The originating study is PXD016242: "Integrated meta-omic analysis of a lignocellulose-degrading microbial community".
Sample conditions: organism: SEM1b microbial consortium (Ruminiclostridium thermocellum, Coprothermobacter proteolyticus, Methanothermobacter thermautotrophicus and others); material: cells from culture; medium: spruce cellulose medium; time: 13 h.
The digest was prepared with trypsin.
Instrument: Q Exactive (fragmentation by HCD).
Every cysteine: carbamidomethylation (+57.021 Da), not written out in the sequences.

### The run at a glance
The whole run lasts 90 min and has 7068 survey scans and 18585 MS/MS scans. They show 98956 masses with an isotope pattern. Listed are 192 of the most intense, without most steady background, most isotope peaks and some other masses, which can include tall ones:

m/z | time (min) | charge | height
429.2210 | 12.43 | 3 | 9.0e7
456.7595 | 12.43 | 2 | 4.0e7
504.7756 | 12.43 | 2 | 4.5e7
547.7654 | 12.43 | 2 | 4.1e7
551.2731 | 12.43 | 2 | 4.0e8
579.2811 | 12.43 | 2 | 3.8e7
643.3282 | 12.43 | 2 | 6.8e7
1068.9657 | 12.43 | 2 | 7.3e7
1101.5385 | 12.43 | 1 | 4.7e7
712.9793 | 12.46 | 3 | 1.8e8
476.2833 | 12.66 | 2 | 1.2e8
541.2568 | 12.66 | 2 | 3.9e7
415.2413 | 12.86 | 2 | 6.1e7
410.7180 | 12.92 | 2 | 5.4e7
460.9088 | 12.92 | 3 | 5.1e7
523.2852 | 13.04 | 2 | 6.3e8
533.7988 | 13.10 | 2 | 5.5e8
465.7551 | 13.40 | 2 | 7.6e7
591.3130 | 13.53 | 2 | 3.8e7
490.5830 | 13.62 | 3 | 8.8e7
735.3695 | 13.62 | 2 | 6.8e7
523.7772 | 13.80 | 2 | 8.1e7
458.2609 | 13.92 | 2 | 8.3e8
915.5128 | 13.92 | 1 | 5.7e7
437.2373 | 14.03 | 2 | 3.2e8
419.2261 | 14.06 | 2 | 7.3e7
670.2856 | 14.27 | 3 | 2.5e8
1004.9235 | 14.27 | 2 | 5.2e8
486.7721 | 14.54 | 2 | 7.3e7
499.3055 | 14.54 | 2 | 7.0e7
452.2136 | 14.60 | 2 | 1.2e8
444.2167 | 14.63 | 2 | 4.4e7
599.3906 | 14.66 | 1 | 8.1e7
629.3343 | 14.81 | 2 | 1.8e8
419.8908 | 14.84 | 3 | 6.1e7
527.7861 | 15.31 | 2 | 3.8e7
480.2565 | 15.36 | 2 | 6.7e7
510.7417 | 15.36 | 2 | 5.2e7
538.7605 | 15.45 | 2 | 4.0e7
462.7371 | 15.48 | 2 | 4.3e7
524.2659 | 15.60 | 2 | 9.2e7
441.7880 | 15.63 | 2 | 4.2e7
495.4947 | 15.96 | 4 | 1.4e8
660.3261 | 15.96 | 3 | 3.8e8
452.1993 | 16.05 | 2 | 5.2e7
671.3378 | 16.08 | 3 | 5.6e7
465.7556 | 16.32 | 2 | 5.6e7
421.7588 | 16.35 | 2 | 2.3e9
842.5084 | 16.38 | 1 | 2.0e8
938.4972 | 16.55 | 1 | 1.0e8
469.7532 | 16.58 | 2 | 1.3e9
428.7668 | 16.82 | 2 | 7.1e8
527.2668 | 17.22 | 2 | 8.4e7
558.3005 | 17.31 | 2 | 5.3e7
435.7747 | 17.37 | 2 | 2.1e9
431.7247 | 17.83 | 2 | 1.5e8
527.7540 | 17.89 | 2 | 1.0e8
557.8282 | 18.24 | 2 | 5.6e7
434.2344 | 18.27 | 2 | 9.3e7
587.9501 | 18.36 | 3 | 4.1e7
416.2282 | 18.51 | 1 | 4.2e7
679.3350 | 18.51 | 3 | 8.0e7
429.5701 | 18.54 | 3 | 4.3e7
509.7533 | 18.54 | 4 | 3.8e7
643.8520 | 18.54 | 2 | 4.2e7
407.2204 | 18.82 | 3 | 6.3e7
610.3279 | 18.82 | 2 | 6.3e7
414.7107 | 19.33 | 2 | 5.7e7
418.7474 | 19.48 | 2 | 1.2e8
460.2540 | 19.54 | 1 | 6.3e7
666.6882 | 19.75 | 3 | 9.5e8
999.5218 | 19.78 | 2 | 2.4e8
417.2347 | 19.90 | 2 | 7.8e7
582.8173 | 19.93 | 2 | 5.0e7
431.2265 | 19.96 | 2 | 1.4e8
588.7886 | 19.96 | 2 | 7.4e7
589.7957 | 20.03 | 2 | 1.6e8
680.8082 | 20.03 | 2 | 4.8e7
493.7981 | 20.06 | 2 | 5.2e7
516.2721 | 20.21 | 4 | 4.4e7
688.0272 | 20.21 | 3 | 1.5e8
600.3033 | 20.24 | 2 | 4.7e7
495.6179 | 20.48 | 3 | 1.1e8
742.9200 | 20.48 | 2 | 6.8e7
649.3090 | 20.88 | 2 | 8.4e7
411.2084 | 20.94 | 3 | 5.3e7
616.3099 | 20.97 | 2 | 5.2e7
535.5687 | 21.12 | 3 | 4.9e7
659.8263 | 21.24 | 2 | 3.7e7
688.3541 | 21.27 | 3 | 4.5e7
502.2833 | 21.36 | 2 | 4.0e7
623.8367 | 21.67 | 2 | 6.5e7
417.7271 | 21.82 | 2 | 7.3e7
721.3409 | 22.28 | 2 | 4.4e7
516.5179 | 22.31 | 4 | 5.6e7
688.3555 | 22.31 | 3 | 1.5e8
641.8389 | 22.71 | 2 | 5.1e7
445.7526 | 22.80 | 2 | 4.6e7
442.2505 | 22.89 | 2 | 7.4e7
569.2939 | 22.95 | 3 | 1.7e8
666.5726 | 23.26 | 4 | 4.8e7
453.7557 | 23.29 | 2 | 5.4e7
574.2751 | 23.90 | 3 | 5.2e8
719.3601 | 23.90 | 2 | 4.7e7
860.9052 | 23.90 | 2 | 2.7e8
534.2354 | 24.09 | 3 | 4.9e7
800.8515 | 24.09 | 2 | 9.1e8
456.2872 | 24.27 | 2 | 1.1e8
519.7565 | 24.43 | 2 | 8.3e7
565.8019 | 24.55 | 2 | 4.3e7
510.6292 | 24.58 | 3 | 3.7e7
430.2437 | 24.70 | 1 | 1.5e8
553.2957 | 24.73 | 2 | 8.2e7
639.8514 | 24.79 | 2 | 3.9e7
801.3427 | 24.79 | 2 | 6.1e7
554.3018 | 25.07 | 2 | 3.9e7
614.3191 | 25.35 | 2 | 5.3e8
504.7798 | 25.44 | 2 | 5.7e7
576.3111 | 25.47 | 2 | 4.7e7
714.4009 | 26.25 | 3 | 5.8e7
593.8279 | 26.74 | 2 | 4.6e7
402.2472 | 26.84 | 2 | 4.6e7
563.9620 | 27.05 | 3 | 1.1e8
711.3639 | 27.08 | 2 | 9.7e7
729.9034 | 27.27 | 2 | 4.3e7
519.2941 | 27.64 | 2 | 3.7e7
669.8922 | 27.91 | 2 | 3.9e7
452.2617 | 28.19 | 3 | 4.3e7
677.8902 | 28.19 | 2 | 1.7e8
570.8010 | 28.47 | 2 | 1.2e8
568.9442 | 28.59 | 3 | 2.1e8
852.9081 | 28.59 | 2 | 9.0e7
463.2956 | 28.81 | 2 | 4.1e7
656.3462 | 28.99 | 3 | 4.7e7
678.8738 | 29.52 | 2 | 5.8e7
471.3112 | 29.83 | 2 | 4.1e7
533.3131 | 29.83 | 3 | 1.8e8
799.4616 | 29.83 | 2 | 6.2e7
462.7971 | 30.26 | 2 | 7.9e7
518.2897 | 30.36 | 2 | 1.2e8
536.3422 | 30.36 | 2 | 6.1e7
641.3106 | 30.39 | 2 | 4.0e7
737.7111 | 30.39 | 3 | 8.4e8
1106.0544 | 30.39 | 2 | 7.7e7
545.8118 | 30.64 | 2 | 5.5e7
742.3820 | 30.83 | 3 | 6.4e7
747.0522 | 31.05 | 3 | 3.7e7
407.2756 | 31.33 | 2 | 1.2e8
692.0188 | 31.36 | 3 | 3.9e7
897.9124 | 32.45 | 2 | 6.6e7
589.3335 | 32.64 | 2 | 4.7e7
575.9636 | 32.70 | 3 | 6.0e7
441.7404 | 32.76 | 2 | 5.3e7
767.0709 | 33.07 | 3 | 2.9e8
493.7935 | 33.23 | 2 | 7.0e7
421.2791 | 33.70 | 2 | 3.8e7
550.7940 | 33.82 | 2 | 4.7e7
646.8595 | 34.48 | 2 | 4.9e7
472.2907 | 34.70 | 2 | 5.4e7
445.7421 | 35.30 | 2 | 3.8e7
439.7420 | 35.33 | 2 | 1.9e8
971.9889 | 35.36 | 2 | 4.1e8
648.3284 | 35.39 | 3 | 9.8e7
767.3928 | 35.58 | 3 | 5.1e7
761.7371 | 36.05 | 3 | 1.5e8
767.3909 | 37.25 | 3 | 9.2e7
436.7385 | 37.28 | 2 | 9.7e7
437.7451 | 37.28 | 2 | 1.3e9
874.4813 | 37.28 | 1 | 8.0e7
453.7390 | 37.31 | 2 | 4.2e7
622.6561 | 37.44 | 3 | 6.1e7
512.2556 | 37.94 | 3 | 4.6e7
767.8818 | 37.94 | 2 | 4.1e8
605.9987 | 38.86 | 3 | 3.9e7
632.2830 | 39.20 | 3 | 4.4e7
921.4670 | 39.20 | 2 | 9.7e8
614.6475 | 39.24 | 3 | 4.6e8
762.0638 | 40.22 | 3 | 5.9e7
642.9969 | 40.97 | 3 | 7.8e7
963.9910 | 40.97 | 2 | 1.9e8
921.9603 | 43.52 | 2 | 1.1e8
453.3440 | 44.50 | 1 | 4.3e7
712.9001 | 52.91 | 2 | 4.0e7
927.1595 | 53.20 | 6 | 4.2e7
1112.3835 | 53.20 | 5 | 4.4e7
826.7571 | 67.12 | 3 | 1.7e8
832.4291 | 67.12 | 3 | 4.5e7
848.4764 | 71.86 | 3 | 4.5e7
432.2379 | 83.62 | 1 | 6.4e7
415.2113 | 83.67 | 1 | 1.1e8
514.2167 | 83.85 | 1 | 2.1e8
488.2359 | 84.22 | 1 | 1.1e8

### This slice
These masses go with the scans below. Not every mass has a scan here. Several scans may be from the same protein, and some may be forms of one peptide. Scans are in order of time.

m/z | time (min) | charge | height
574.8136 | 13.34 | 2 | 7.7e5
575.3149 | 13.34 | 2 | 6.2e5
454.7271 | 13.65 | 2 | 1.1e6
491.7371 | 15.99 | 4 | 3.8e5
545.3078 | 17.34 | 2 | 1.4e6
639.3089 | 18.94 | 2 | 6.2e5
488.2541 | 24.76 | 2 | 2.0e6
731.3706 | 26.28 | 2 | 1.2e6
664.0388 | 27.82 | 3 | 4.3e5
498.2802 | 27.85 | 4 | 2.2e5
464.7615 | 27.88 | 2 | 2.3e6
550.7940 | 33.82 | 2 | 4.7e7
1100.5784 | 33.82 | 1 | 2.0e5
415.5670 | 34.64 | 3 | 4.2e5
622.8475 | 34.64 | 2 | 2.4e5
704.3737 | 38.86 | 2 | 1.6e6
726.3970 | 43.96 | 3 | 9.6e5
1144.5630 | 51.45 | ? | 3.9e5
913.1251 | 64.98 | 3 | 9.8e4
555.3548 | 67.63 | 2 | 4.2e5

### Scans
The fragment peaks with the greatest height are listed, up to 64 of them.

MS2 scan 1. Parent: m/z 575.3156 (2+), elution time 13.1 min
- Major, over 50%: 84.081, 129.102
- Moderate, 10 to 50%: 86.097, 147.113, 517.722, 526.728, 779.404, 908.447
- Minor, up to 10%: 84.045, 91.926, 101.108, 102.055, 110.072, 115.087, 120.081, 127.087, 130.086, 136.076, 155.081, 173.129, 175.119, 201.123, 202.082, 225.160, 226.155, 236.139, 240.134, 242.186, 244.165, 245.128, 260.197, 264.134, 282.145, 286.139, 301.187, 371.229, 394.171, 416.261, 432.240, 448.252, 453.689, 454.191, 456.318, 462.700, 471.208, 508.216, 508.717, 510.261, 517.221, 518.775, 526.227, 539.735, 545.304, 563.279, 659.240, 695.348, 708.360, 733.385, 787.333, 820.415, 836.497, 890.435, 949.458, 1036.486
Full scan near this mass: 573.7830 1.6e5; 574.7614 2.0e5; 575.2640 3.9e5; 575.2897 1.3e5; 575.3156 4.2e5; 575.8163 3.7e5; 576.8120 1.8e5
Proposed peptide: LKEAYELGAR 95%
Peak labels:
| m/z | ion |
|---|---|
| 84.05 | Imm-E-H2O |
| 84.08 | Imm-K-NH3 |
| 86.10 | Imm-L/I |
| 101.11 | Imm-K |
| 102.06 | Imm-E |
| 136.08 | Imm-Y |
| 175.12 | y1 |
| 225.16 | b2-NH3 |
| 242.19 | b2 |
| 371.23 | b3 |
| 416.26 | y4 |
| 510.26 | y9-NH3++ |
| 518.78 | y9++ |
| 545.30 | y5 |
| 779.40 | y7 |
| 890.44 | y8-H2O |
| 908.45 | y8 |

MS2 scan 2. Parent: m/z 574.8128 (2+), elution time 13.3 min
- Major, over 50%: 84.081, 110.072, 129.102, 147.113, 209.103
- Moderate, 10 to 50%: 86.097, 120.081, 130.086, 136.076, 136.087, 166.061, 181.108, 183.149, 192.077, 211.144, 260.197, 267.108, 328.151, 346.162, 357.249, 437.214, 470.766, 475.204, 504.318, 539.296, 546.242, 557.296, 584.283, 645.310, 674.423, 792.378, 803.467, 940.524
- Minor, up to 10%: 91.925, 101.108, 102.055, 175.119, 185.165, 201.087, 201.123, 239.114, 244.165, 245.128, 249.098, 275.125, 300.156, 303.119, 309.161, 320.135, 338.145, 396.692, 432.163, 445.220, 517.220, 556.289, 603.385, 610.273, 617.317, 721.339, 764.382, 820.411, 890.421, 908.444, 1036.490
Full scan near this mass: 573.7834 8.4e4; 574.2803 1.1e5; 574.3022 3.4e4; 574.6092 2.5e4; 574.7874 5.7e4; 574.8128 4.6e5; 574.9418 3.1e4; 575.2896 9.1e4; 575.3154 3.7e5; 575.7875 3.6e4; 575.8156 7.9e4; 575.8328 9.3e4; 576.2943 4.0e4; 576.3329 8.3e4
Proposed peptide: AHHEAVFPLK 99%
Peak labels:
| m/z | ion |
|---|---|
| 84.08 | Imm-K-NH3 |
| 86.10 | Imm-L/I |
| 101.11 | Imm-K |
| 102.06 | Imm-E |
| 110.07 | Imm-H |
| 120.08 | Imm-F |
| 129.10 | y1-H2O |
| 130.09 | y1-NH3 |
| 147.11 | y1 |
| 181.11 | a2 |
| 183.15 | internal PL-CO |
| 201.09 | internal EA |
| 209.10 | b2 |
| 211.14 | internal PL |
| 239.11 | internal HE-CO |
| 245.13 | internal FP |
| 249.10 | internal HE-H2O |
| 260.20 | y2 |
| 267.11 | internal HE |
| 275.13 | internal HH |
| 300.16 | internal EAV |
| 320.14 | internal HEA-H2O |
| 328.15 | b3-H2O |
| 338.15 | internal HEA |
| 346.16 | b3 |
| 357.25 | y3 |
| 396.69 | b7++ |
| 437.21 | internal HEAV |
| 445.22 | b8++ |
| 470.77 | y8++ |
| 475.20 | b4 |
| 504.32 | y4 |
| 539.30 | y9++ |
| 546.24 | b5 |
| 603.39 | y5 |
| 617.32 | a6 |
| 645.31 | b6 |
| 674.42 | y6 |
| 764.38 | a7 |
| 792.38 | b7 |
| 803.47 | y7 |
| 940.52 | y8 |

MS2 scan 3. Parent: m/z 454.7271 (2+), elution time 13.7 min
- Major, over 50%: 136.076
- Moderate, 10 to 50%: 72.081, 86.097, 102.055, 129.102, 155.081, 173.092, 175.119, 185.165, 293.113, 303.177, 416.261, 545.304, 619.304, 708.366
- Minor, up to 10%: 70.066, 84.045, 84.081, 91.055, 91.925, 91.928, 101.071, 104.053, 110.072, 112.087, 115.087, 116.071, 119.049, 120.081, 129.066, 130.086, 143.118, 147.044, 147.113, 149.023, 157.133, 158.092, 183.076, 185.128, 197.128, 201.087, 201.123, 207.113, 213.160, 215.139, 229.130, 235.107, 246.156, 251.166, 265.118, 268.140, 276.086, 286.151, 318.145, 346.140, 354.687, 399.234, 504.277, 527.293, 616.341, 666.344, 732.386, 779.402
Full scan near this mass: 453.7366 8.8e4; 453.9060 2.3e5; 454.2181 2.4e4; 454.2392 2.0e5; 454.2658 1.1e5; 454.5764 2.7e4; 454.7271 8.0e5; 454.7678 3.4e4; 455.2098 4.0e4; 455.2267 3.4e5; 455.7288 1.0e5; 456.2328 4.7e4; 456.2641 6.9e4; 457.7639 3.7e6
Against scan 1, this peptide measures about 241.18 Da lighter. The peaks in common include that scan's y1, y4, y5 and y7.
Proposed peptide: EAYELGAR 99%
Peak labels:
| m/z | ion |
|---|---|
| 84.05 | Imm-E-H2O |
| 86.10 | Imm-L/I |
| 101.07 | internal GA-CO |
| 102.06 | a1 |
| 112.09 | Imm-R-NH3 |
| 129.07 | internal GA |
| 136.08 | Imm-Y |
| 158.09 | y1-NH3 |
| 173.09 | a2 |
| 175.12 | y1 |
| 183.08 | b2-H2O |
| 201.09 | b2 |
| 207.11 | internal AY-CO |
| 229.13 | y2-NH3 |
| 235.11 | internal AY |
| 246.16 | y2 |
| 265.12 | internal YE-CO |
| 286.15 | y3-NH3 |
| 293.11 | internal YE |
| 303.18 | y3 |
| 346.14 | b3-H2O |
| 354.69 | y6++ |
| 399.23 | y4-NH3 |
| 416.26 | y4 |
| 527.29 | y5-H2O |
| 545.30 | y5 |
| 708.37 | y6 |
| 779.40 | y7 |

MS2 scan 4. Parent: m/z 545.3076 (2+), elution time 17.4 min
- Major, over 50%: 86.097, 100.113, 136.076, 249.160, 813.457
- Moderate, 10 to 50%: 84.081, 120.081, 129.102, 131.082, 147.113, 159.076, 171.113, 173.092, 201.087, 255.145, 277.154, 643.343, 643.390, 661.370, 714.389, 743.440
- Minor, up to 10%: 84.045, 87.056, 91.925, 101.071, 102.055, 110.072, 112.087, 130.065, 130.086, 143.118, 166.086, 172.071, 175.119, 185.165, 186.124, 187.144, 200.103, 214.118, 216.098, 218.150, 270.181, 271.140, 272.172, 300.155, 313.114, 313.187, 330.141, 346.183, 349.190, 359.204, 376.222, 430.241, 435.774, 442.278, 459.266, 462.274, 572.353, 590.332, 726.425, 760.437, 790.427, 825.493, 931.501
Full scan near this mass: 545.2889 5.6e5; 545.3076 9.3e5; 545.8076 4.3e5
Proposed peptide: YIVAVNASPR 99%
Peak labels:
| m/z | ion |
|---|---|
| 86.10 | Imm-L/I |
| 87.06 | Imm-N |
| 112.09 | Imm-R-NH3 |
| 136.08 | Imm-Y |
| 143.12 | internal VA-CO |
| 171.11 | internal VA |
| 175.12 | y1 |
| 186.12 | internal VN-CO |
| 214.12 | internal VN |
| 249.16 | a2 |
| 255.15 | y2-NH3 |
| 270.18 | internal VAV |
| 272.17 | y2 |
| 277.15 | b2 |
| 359.20 | y3 |
| 376.22 | b3 |
| 430.24 | y4 |
| 714.39 | y7 |
| 813.46 | y8 |
Likely interfering peptide: SAGNVAQLMAK (2+), giving y1 147.11, b2 159.08, b3 216.10, y2 218.15, b4 330.14, y3 349.19, y4 462.27, y5 590.33, y6 661.37, y7 760.44, y9 931.50

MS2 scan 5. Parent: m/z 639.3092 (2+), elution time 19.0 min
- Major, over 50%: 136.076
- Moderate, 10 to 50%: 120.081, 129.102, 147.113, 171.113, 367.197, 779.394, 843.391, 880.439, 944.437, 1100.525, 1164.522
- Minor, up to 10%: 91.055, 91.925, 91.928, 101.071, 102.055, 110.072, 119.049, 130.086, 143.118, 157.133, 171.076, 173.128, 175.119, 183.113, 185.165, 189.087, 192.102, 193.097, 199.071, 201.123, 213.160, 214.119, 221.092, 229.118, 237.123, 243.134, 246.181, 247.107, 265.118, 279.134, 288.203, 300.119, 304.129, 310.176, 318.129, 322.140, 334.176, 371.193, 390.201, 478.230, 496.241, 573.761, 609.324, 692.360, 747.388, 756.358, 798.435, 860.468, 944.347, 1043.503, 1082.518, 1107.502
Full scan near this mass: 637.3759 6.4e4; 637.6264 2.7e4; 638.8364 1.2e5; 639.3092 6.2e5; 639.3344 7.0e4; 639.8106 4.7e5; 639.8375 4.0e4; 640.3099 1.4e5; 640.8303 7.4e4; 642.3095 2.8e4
Proposed peptide: IGYTSM[Oxidation]LEGYK 99%
Peak labels:
| m/z | ion |
|---|---|
| 102.06 | Imm-E |
| 129.10 | y1-H2O |
| 130.09 | y1-NH3 |
| 136.08 | Imm-Y |
| 143.12 | a2 |
| 147.11 | y1 |
| 171.08 | internal TS-H2O |
| 171.11 | b2 |
| 189.09 | internal TS |
| 193.10 | internal GY-CO |
| 221.09 | internal GY |
| 237.12 | internal YT-CO |
| 243.13 | internal LE |
| 247.11 | internal YT-H2O |
| 265.12 | internal YT |
| 304.13 | internal GYT-H2O |
| 310.18 | y2 |
| 322.14 | internal GYT |
| 334.18 | b3 |
| 367.20 | y3 |
| 478.23 | y4-H2O |
| 496.24 | y4 |
| 573.76 | y10-H2O++ |
| 609.32 | y5 |
| 692.36 | y6-CH4SO |
| 756.36 | y6 |
| 779.39 | y7-CH4SO |
| 843.39 | y7 |
| 880.44 | y8-CH4SO |
| 944.44 | y8 |
| 1043.50 | y9-CH4SO |
| 1100.53 | y10-CH4SO |
| 1107.50 | y9 |
| 1164.52 | y10 |

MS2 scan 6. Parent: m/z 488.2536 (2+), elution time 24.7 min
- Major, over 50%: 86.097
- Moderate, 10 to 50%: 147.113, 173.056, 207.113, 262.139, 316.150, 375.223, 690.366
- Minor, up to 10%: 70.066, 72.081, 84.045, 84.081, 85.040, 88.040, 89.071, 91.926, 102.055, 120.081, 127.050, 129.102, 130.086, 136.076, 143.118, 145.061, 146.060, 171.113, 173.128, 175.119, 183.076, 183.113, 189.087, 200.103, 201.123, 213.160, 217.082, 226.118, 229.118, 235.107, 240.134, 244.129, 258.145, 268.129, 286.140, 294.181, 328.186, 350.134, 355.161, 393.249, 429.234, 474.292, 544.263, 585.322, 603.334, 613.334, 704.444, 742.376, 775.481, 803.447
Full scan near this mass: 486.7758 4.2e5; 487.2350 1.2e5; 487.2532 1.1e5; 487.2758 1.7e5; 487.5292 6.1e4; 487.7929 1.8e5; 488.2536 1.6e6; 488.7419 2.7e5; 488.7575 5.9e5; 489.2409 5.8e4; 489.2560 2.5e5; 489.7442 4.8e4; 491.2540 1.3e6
Proposed peptide: DGLSEVLDK 99%
Peak labels:
| m/z | ion |
|---|---|
| 72.08 | Imm-V |
| 84.05 | Imm-E-H2O |
| 84.08 | Imm-K-NH3 |
| 86.10 | Imm-L/I |
| 88.04 | a1 |
| 102.06 | Imm-E |
| 129.10 | y1-H2O |
| 130.09 | y1-NH3 |
| 143.12 | internal GL-CO |
| 145.06 | a2 |
| 147.11 | y1 |
| 171.11 | internal GL |
| 173.06 | b2 |
| 173.13 | internal LS-CO |
| 183.11 | internal LS-H2O |
| 189.09 | internal SE-CO |
| 201.12 | internal LS |
| 213.16 | internal VL |
| 217.08 | internal SE |
| 229.12 | internal EV |
| 244.13 | y2-H2O |
| 258.15 | a3 |
| 262.14 | y2 |
| 268.13 | b3-H2O |
| 286.14 | b3 |
| 316.15 | internal SEV |
| 328.19 | internal VLD |
| 355.16 | b4-H2O |
| 375.22 | y3 |
| 429.23 | internal LSEV |
| 474.29 | y4 |
| 585.32 | y5-H2O |
| 603.33 | y5 |
| 690.37 | y6 |
| 803.45 | y7 |

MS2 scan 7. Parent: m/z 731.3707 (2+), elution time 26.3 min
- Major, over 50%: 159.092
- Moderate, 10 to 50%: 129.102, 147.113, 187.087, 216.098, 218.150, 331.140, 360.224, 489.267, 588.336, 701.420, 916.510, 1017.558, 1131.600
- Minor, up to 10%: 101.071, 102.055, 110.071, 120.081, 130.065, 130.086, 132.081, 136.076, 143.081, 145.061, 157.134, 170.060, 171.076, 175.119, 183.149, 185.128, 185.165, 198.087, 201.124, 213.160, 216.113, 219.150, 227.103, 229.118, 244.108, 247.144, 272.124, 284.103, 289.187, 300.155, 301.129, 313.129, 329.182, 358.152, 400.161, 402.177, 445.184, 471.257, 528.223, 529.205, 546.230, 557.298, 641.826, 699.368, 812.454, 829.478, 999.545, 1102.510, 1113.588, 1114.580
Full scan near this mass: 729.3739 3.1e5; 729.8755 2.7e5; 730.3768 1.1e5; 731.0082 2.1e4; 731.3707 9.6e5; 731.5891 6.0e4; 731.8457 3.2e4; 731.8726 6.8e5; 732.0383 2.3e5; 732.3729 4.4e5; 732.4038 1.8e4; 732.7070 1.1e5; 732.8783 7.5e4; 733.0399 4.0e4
Proposed peptide: SGWNTSQLVEAAAK 99%
Peak labels:
| m/z | ion |
|---|---|
| 101.07 | Imm-Q |
| 102.06 | Imm-E |
| 129.10 | y1-H2O |
| 130.09 | y1-NH3 |
| 143.08 | internal AA |
| 145.06 | b2 |
| 147.11 | y1 |
| 159.09 | Imm-W |
| 185.17 | internal LV-CO |
| 198.09 | internal NT-H2O |
| 201.12 | y2-NH3 |
| 213.16 | internal LV |
| 216.10 | internal NT |
| 216.11 | internal GW-CO |
| 218.15 | y2 |
| 229.12 | internal VE |
| 244.11 | internal GW |
| 272.12 | internal EAA |
| 289.19 | y3 |
| 300.16 | internal VEA |
| 301.13 | internal WN |
| 313.13 | b3-H2O |
| 329.18 | internal SQL |
| 331.14 | b3 |
| 358.15 | internal GWN |
| 360.22 | y4 |
| 402.18 | internal WNT |
| 445.18 | b4 |
| 471.26 | y5-H2O |
| 489.27 | y5 |
| 528.22 | b5-H2O |
| 529.21 | b5-NH3 |
| 546.23 | b5 |
| 557.30 | y11-H2O++ |
| 588.34 | y6 |
| 701.42 | y7 |
| 812.45 | y8-NH3 |
| 829.48 | y8 |
| 916.51 | y9 |
| 999.55 | y10-H2O |
| 1017.56 | y10 |
| 1102.51 | b10 |
| 1113.59 | y11-H2O |
| 1114.58 | y11-NH3 |
| 1131.60 | y11 |

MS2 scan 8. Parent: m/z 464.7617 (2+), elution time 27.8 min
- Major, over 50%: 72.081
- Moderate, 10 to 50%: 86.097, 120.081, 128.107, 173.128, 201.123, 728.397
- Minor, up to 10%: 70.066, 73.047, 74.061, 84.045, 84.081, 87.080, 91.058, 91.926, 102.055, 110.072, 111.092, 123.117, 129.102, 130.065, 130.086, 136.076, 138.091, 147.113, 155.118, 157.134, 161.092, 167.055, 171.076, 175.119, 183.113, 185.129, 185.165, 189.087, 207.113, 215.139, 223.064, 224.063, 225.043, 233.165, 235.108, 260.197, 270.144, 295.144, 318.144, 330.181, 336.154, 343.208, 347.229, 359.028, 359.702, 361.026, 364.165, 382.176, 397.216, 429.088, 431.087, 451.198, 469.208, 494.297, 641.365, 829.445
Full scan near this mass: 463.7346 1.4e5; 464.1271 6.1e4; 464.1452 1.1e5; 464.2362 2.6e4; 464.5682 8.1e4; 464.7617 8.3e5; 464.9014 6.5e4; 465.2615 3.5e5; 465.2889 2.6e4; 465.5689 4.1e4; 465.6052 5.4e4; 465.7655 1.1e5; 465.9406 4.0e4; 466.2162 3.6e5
Proposed peptide: VTSFFSIK 99%
Peak labels:
| m/z | ion |
|---|---|
| 72.08 | Imm-V |
| 74.06 | Imm-T |
| 84.08 | Imm-K-NH3 |
| 86.10 | Imm-L/I |
| 120.08 | Imm-F |
| 129.10 | y1-H2O |
| 130.09 | y1-NH3 |
| 147.11 | y1 |
| 161.09 | internal TS-CO |
| 171.08 | internal TS-H2O |
| 173.13 | a2 |
| 183.11 | b2-H2O |
| 189.09 | internal TS |
| 201.12 | b2 |
| 207.11 | internal SF-CO |
| 235.11 | internal SF |
| 260.20 | y2 |
| 270.14 | b3-H2O |
| 295.14 | internal FF |
| 318.14 | internal TSF-H2O |
| 336.15 | internal TSF |
| 347.23 | y3 |
| 364.17 | internal SFF-H2O |
| 382.18 | internal SFF |
| 469.21 | internal SFFS |
| 494.30 | y4 |
| 641.37 | y5 |
| 728.40 | y6 |
| 829.45 | y7 |

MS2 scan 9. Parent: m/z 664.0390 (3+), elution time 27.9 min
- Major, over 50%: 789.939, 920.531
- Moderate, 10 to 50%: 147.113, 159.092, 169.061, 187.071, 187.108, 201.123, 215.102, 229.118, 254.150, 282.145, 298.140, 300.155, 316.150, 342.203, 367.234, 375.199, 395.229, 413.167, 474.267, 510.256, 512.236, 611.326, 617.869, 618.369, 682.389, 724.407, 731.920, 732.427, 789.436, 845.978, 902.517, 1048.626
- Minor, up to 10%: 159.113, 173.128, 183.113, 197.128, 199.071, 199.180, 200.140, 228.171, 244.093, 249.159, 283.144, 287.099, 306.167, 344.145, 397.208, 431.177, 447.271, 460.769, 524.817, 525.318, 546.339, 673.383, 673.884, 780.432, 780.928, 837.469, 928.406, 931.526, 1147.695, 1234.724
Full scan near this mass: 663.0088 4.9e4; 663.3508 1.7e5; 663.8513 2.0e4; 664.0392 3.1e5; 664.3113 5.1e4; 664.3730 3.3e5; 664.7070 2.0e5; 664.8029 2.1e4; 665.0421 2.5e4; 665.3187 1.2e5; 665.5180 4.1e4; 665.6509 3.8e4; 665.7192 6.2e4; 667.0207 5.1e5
Proposed peptide: EGLLDVESVKPVLHVGGNK 99%
Peak labels:
| m/z | ion |
|---|---|
| 147.11 | y1 |
| 159.11 | internal SV-CO |
| 169.06 | b2-H2O |
| 187.07 | b2 |
| 187.11 | internal SV |
| 197.13 | internal PV |
| 201.12 | internal LD-CO |
| 215.10 | internal DV |
| 228.17 | internal VK |
| 229.12 | internal LD |
| 282.15 | b3-H2O |
| 298.14 | internal VES-H2O |
| 300.16 | b3 |
| 306.17 | y6++ |
| 316.15 | internal VES |
| 342.20 | internal LLD |
| 344.15 | internal DVE |
| 375.20 | y4 |
| 395.23 | b4-H2O |
| 431.18 | internal DVES |
| 447.27 | internal PVLH |
| 460.77 | y9++ |
| 474.27 | y5 |
| 510.26 | b5-H2O |
| 524.82 | y10++ |
| 525.32 | y10++ isotope |
| 546.34 | internal PVLHV |
| 611.33 | y6 |
| 617.87 | y12++ |
| 618.37 | y12++ isotope |
| 673.38 | y13-H2O++ |
| 673.88 | y13-H2O++ isotope |
| 682.39 | y13++ |
| 724.41 | y7 |
| 731.92 | y14++ |
| 732.43 | y14++ isotope |
| 780.43 | y15-H2O++ |
| 780.93 | y15-NH3++ |
| 789.44 | y15++ |
| 789.94 | y15++ isotope |
| 837.47 | y16-NH3++ |
| 845.98 | y16++ |
| 902.52 | y17++ |
| 920.53 | y9 |
| 1048.63 | y10 |
| 1147.70 | y11 |
| 1234.72 | y12 |

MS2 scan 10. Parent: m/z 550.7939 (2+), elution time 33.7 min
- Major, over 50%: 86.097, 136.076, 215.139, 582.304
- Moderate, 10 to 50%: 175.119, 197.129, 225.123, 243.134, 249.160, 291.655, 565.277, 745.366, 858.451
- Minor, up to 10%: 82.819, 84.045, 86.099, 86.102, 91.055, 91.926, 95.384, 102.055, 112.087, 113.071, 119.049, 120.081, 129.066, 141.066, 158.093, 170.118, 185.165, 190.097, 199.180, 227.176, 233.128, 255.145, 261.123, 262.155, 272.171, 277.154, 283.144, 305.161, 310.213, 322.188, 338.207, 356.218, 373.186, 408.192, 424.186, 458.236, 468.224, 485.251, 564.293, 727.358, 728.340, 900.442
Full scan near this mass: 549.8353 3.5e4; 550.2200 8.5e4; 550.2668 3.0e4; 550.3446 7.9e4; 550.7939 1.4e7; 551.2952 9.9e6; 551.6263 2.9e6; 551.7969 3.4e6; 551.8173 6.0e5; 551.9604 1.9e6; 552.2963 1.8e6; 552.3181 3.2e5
Proposed peptide: ELIYPYFR 99%
Peak labels:
| m/z | ion |
|---|---|
| 84.05 | Imm-E-H2O |
| 86.10 | Imm-L/I |
| 102.06 | a1 |
| 112.09 | Imm-R-NH3 |
| 120.08 | Imm-F |
| 136.08 | Imm-Y |
| 158.09 | y1-NH3 |
| 175.12 | y1 |
| 199.18 | internal LI-CO |
| 215.14 | a2 |
| 225.12 | b2-H2O |
| 227.18 | internal LI |
| 233.13 | internal YP-CO |
| 243.13 | b2 |
| 249.16 | internal IY-CO |
| 261.12 | internal YP |
| 277.15 | internal IY |
| 283.14 | y4-NH3++ |
| 291.66 | y4++ |
| 305.16 | y2-NH3 |
| 322.19 | y2 |
| 338.21 | b3-H2O |
| 356.22 | b3 |
| 373.19 | y5++ |
| 408.19 | internal PYF |
| 424.19 | internal YPY |
| 468.22 | y3-NH3 |
| 485.25 | y3 |
| 564.29 | y4-H2O |
| 565.28 | y4-NH3 |
| 582.30 | y4 |
| 728.34 | y5-NH3 |
| 745.37 | y5 |
| 858.45 | y6 |

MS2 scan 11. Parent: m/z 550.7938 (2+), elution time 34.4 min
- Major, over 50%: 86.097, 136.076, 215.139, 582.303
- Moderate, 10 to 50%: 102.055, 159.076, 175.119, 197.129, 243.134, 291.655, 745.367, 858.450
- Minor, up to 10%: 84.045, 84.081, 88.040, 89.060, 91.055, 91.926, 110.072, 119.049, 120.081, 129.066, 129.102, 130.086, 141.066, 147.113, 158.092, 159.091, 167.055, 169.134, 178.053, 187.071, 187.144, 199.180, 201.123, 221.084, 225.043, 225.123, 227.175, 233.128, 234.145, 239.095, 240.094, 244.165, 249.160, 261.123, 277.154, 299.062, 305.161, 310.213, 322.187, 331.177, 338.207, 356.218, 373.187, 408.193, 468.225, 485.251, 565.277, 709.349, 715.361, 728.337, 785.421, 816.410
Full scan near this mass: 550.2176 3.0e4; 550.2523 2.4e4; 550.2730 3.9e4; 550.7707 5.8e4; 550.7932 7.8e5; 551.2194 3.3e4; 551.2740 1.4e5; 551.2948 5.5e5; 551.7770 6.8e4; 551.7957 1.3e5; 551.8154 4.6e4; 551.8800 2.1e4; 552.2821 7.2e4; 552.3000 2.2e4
The same precursor as scan 10. Recurring here: that scan's y1, y2, y3, y4, y4++, y5, y5++ and y6.
Proposed peptide: ELIYPYFR 99%
Peak labels:
| m/z | ion |
|---|---|
| 84.05 | Imm-E-H2O |
| 86.10 | Imm-L/I |
| 102.06 | a1 |
| 120.08 | Imm-F |
| 136.08 | Imm-Y |
| 158.09 | y1-NH3 |
| 175.12 | y1 |
| 199.18 | internal LI-CO |
| 215.14 | a2 |
| 225.12 | b2-H2O |
| 227.18 | internal LI |
| 233.13 | internal YP-CO |
| 243.13 | b2 |
| 249.16 | internal IY-CO |
| 261.12 | internal YP |
| 277.15 | internal IY |
| 291.66 | y4++ |
| 305.16 | y2-NH3 |
| 322.19 | y2 |
| 338.21 | b3-H2O |
| 356.22 | b3 |
| 373.19 | y5++ |
| 408.19 | internal PYF |
| 468.23 | y3-NH3 |
| 485.25 | y3 |
| 565.28 | y4-NH3 |
| 582.30 | y4 |
| 728.34 | y5-NH3 |
| 745.37 | y5 |
| 858.45 | y6 |

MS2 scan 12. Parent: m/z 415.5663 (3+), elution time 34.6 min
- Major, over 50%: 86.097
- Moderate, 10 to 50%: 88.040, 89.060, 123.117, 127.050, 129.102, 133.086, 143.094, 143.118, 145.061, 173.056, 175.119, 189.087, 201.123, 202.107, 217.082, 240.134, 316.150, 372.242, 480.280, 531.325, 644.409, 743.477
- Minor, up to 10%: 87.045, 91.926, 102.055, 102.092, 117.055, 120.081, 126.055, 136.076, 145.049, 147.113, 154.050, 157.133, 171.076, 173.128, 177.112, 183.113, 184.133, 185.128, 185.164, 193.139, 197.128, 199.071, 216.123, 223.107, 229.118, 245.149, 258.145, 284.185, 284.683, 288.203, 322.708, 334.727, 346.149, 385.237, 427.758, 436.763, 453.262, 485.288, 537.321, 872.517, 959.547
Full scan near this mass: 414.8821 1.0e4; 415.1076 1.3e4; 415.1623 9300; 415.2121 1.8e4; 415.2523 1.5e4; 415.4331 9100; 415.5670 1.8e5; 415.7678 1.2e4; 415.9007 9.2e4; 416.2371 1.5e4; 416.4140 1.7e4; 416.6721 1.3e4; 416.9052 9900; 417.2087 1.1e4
Against scan 6, the neutral mass is about 269.18 Da heavier. Recurring here: scan 6's b2. Shifted by that mass: that scan's y2 to 531.33 (y4 here), y3 to 644.41 (y5 here), y4 to 743.48 (y6 here), y5 to 872.52 (y7 here), y6 to 959.55 (y8 here).
Proposed peptide: DGLSEVLDKIR 99%
Peak labels:
| m/z | ion |
|---|---|
| 86.10 | Imm-L/I |
| 88.04 | a1 |
| 102.06 | Imm-E |
| 145.06 | a2 |
| 173.06 | b2 |
| 173.13 | internal LS-CO |
| 175.12 | y1 |
| 183.11 | internal LS-H2O |
| 189.09 | internal SE-CO |
| 199.07 | internal SE-H2O |
| 201.12 | internal LS |
| 217.08 | internal SE |
| 229.12 | internal EV |
| 258.15 | a3 |
| 288.20 | y2 |
| 316.15 | internal SEV |
| 322.71 | y5++ |
| 372.24 | y6++ |
| 427.76 | y7-H2O++ |
| 436.76 | y7++ |
| 480.28 | y8++ |
| 531.33 | y4 |
| 644.41 | y5 |
| 743.48 | y6 |
| 872.52 | y7 |
| 959.55 | y8 |

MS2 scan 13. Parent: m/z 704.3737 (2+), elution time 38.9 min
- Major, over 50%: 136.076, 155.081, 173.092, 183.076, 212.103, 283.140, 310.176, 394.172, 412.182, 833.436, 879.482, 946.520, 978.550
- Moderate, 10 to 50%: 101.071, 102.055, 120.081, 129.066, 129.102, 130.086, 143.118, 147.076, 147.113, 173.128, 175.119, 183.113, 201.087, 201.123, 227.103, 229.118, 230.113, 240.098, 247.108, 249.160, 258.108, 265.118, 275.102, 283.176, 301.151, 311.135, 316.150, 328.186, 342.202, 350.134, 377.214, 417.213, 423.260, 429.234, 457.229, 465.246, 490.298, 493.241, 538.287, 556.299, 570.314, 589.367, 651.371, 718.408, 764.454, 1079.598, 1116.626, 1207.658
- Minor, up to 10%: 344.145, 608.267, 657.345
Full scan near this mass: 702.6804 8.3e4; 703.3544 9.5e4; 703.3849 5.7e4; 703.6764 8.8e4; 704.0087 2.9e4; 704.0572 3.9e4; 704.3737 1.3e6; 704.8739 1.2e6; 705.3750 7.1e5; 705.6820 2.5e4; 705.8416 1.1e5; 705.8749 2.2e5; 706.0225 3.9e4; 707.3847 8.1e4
Proposed peptide: EAGATVDIIDLYK 99%
Peak labels:
| m/z | ion |
|---|---|
| 101.07 | internal AG-CO |
| 102.06 | a1 |
| 129.07 | internal AG |
| 129.10 | y1-H2O |
| 130.09 | y1-NH3 |
| 136.08 | Imm-Y |
| 147.11 | y1 |
| 173.09 | a2 |
| 173.13 | internal TV-CO |
| 183.08 | b2-H2O |
| 183.11 | internal TV-H2O |
| 201.09 | b2 |
| 201.12 | internal TV |
| 229.12 | internal DI |
| 230.11 | a3 |
| 240.10 | b3-H2O |
| 258.11 | b3 |
| 301.15 | internal AGAT |
| 310.18 | y2 |
| 311.14 | b4-H2O |
| 316.15 | internal TVD |
| 328.19 | internal VDI |
| 342.20 | internal DII |
| 412.18 | b5-H2O |
| 423.26 | y3 |
| 429.23 | internal TVDI |
| 457.23 | internal DIID |
| 538.29 | y4 |
| 651.37 | y5 |
| 764.45 | y6 |
| 879.48 | y7 |
| 978.55 | y8 |
| 1079.60 | y9 |
| 1207.66 | y11 |

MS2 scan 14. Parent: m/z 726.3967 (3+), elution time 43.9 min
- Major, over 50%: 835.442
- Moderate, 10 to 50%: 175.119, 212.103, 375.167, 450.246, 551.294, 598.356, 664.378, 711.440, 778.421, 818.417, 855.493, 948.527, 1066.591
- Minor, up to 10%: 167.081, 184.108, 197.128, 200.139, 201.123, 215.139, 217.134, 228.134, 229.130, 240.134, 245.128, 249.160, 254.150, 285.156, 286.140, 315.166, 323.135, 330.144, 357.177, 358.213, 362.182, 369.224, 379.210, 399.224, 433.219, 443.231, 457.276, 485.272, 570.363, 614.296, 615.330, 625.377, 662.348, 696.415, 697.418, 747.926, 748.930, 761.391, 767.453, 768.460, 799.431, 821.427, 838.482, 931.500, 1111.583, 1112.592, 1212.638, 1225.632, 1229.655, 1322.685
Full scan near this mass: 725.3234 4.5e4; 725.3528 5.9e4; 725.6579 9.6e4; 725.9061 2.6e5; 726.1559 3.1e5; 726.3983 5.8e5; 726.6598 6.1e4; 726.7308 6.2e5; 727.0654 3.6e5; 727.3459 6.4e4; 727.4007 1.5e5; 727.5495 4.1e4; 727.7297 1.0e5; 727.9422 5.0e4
Proposed peptide: KADGLILGSPNYLGNLTAGFR 99%
Peak labels:
| m/z | ion |
|---|---|
| 175.12 | y1 |
| 184.11 | internal PN-CO |
| 197.13 | internal LT-H2O |
| 200.14 | b2 |
| 212.10 | internal PN |
| 215.14 | internal LT |
| 228.13 | internal NL |
| 285.16 | internal LGN |
| 286.14 | internal DGL |
| 315.17 | b3 |
| 357.18 | internal ADGL |
| 362.18 | y3-NH3 |
| 375.17 | internal PNY |
| 379.21 | y3 |
| 399.22 | internal DGLI |
| 433.22 | y4-NH3 |
| 450.25 | y4 |
| 457.28 | a5 |
| 485.27 | b5 |
| 551.29 | y5 |
| 570.36 | a6 |
| 598.36 | b6 |
| 615.33 | b12++ |
| 664.38 | y6 |
| 711.44 | b7 |
| 761.39 | y7-NH3 |
| 768.46 | b8 |
| 778.42 | y7 |
| 818.42 | y8-NH3 |
| 835.44 | y8 |
| 855.49 | b9 |
| 931.50 | y9-NH3 |
| 948.53 | y9 |
| 1066.59 | b11 |
| 1111.58 | y10 |
| 1112.59 | y10 isotope |
| 1225.63 | y11 |
| 1229.66 | b12 |
| 1322.69 | y12 |

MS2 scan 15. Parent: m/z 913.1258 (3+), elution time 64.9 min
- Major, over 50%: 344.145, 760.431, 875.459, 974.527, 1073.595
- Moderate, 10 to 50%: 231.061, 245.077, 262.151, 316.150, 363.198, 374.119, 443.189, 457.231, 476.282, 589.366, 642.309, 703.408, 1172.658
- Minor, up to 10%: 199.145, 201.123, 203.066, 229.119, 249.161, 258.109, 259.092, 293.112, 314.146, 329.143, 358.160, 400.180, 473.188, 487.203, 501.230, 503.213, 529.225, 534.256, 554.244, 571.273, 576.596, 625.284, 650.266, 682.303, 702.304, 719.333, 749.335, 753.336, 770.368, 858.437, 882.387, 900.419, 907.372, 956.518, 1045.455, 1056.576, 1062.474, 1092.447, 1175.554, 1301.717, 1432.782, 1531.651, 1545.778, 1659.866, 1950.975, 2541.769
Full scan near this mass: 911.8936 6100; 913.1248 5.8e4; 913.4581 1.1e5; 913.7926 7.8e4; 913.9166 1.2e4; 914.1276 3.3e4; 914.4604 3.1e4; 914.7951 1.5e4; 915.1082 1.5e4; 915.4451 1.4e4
Proposed peptide: DDLINAGAEYLDEEVIVDGNLITSR selected as M+3 40%; or DDLINAGAEYLDEEVVIDGNLITSR selected as M+3 35%; or other 25%
Peak labels (top candidate):
| m/z | ion |
|---|---|
| 201.12 | internal DL-CO |
| 203.07 | a2 |
| 229.12 | internal DL |
| 231.06 | b2 |
| 245.08 | internal DE |
| 258.11 | internal GAE |
| 259.09 | internal EE |
| 262.15 | y2 |
| 293.11 | internal EY |
| 314.15 | internal NAGA |
| 316.15 | a3 |
| 329.14 | internal AGAE |
| 344.15 | b3 |
| 358.16 | internal LDE |
| 363.20 | y3 |
| 374.12 | internal DEE |
| 400.18 | internal DGNL |
| 457.23 | b4 |
| 473.19 | internal DEEV |
| 476.28 | y4 |
| 487.20 | internal LDEE |
| 554.24 | b5-NH3 |
| 571.27 | b5 |
| 589.37 | y5 |
| 625.28 | b6-NH3 |
| 642.31 | b6 |
| 682.30 | b7-NH3 |
| 703.41 | y6 |
| 753.34 | b8-NH3 |
| 760.43 | y7 |
| 770.37 | b8 |
| 858.44 | y8-NH3 |
| 875.46 | y8 |
| 882.39 | b9-NH3 |
| 956.52 | y9-H2O |
| 974.53 | y9 |
| 1045.46 | b10-NH3 |
| 1062.47 | b10 |
| 1175.55 | b11 |
| 1531.65 | b14-NH3 |

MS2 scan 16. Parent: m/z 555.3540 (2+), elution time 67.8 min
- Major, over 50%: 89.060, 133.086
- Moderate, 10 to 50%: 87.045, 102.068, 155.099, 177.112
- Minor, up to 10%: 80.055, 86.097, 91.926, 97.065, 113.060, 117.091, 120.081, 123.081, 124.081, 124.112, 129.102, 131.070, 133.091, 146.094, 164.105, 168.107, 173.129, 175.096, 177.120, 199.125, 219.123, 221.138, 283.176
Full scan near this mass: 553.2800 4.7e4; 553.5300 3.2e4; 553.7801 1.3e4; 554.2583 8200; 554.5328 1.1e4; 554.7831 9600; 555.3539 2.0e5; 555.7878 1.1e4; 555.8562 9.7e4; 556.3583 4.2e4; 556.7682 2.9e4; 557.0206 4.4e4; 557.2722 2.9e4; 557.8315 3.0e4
Proposed peptide: unassigned

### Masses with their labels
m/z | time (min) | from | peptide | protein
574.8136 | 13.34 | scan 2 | AHHEAVFPLK | NADPH-dependent FMN reductase (A3DFM1)
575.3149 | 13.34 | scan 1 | LKEAYELGAR | NADPH-dependent FMN reductase (A3DFM1)
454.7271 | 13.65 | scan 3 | EAYELGAR | NADPH-dependent FMN reductase (A3DFM1)
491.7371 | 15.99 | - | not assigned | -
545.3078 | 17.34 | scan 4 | YIVAVNASPR | NADPH-dependent FMN reductase (A3DFM1)
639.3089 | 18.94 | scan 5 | IGYTSM[Oxidation]LEGYK | NADPH-dependent FMN reductase (A3DFM1)
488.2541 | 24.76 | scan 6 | DGLSEVLDK | NADPH-dependent FMN reductase (A3DFM1)
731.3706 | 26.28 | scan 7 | SGWNTSQLVEAAAK | NADPH-dependent FMN reductase (A3DFM1)
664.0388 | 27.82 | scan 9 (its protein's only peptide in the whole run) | EGLLDVESVKPVLHVGGNK | MTH_152 (rests on one peptide)
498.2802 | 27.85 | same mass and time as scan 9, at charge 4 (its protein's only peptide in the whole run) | EGLLDVESVKPVLHVGGNK | MTH_152 (rests on one peptide)
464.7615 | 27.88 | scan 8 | VTSFFSIK | Protease I (A0A1H2ZGK9)
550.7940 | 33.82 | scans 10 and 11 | ELIYPYFR | Protease I (A0A1H2ZGK9)
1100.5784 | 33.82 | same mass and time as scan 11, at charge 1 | ELIYPYFR | Protease I (A0A1H2ZGK9)
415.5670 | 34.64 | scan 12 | DGLSEVLDKIR | NADPH-dependent FMN reductase (A3DFM1)
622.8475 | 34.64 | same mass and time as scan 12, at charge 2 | DGLSEVLDKIR | NADPH-dependent FMN reductase (A3DFM1)
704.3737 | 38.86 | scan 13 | EAGATVDIIDLYK | NADPH-dependent FMN reductase (A3DFM1)
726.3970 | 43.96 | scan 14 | KADGLILGSPNYLGNLTAGFR | NADPH-dependent FMN reductase (A3DFM1)
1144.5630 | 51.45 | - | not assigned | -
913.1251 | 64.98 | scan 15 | DDLINAGAEYLDEEVIVDGNLITSR selected as M+3 (only a guess) | -
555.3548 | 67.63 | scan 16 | not assigned | -

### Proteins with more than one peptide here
- Scans 1, 2, 3, 4, 5, 6, 7, 12, 13 and 14: 10 peptides of NADPH-dependent FMN reductase (Cthe_1522, A3DFM1, Acetivibrio thermocellus). These scans cover residues 3-26, 30-42, 68-99, 142-152 and 191-210 of its 212 residues.
- Scans 8, 10 and 11: 2 peptides of Protease I (SAMN05660923_01834, A0A1H2ZGK9, Tepidimicrobium xylanilyticum). These scans cover residues 16-23 and 119-126 of its 170 residues.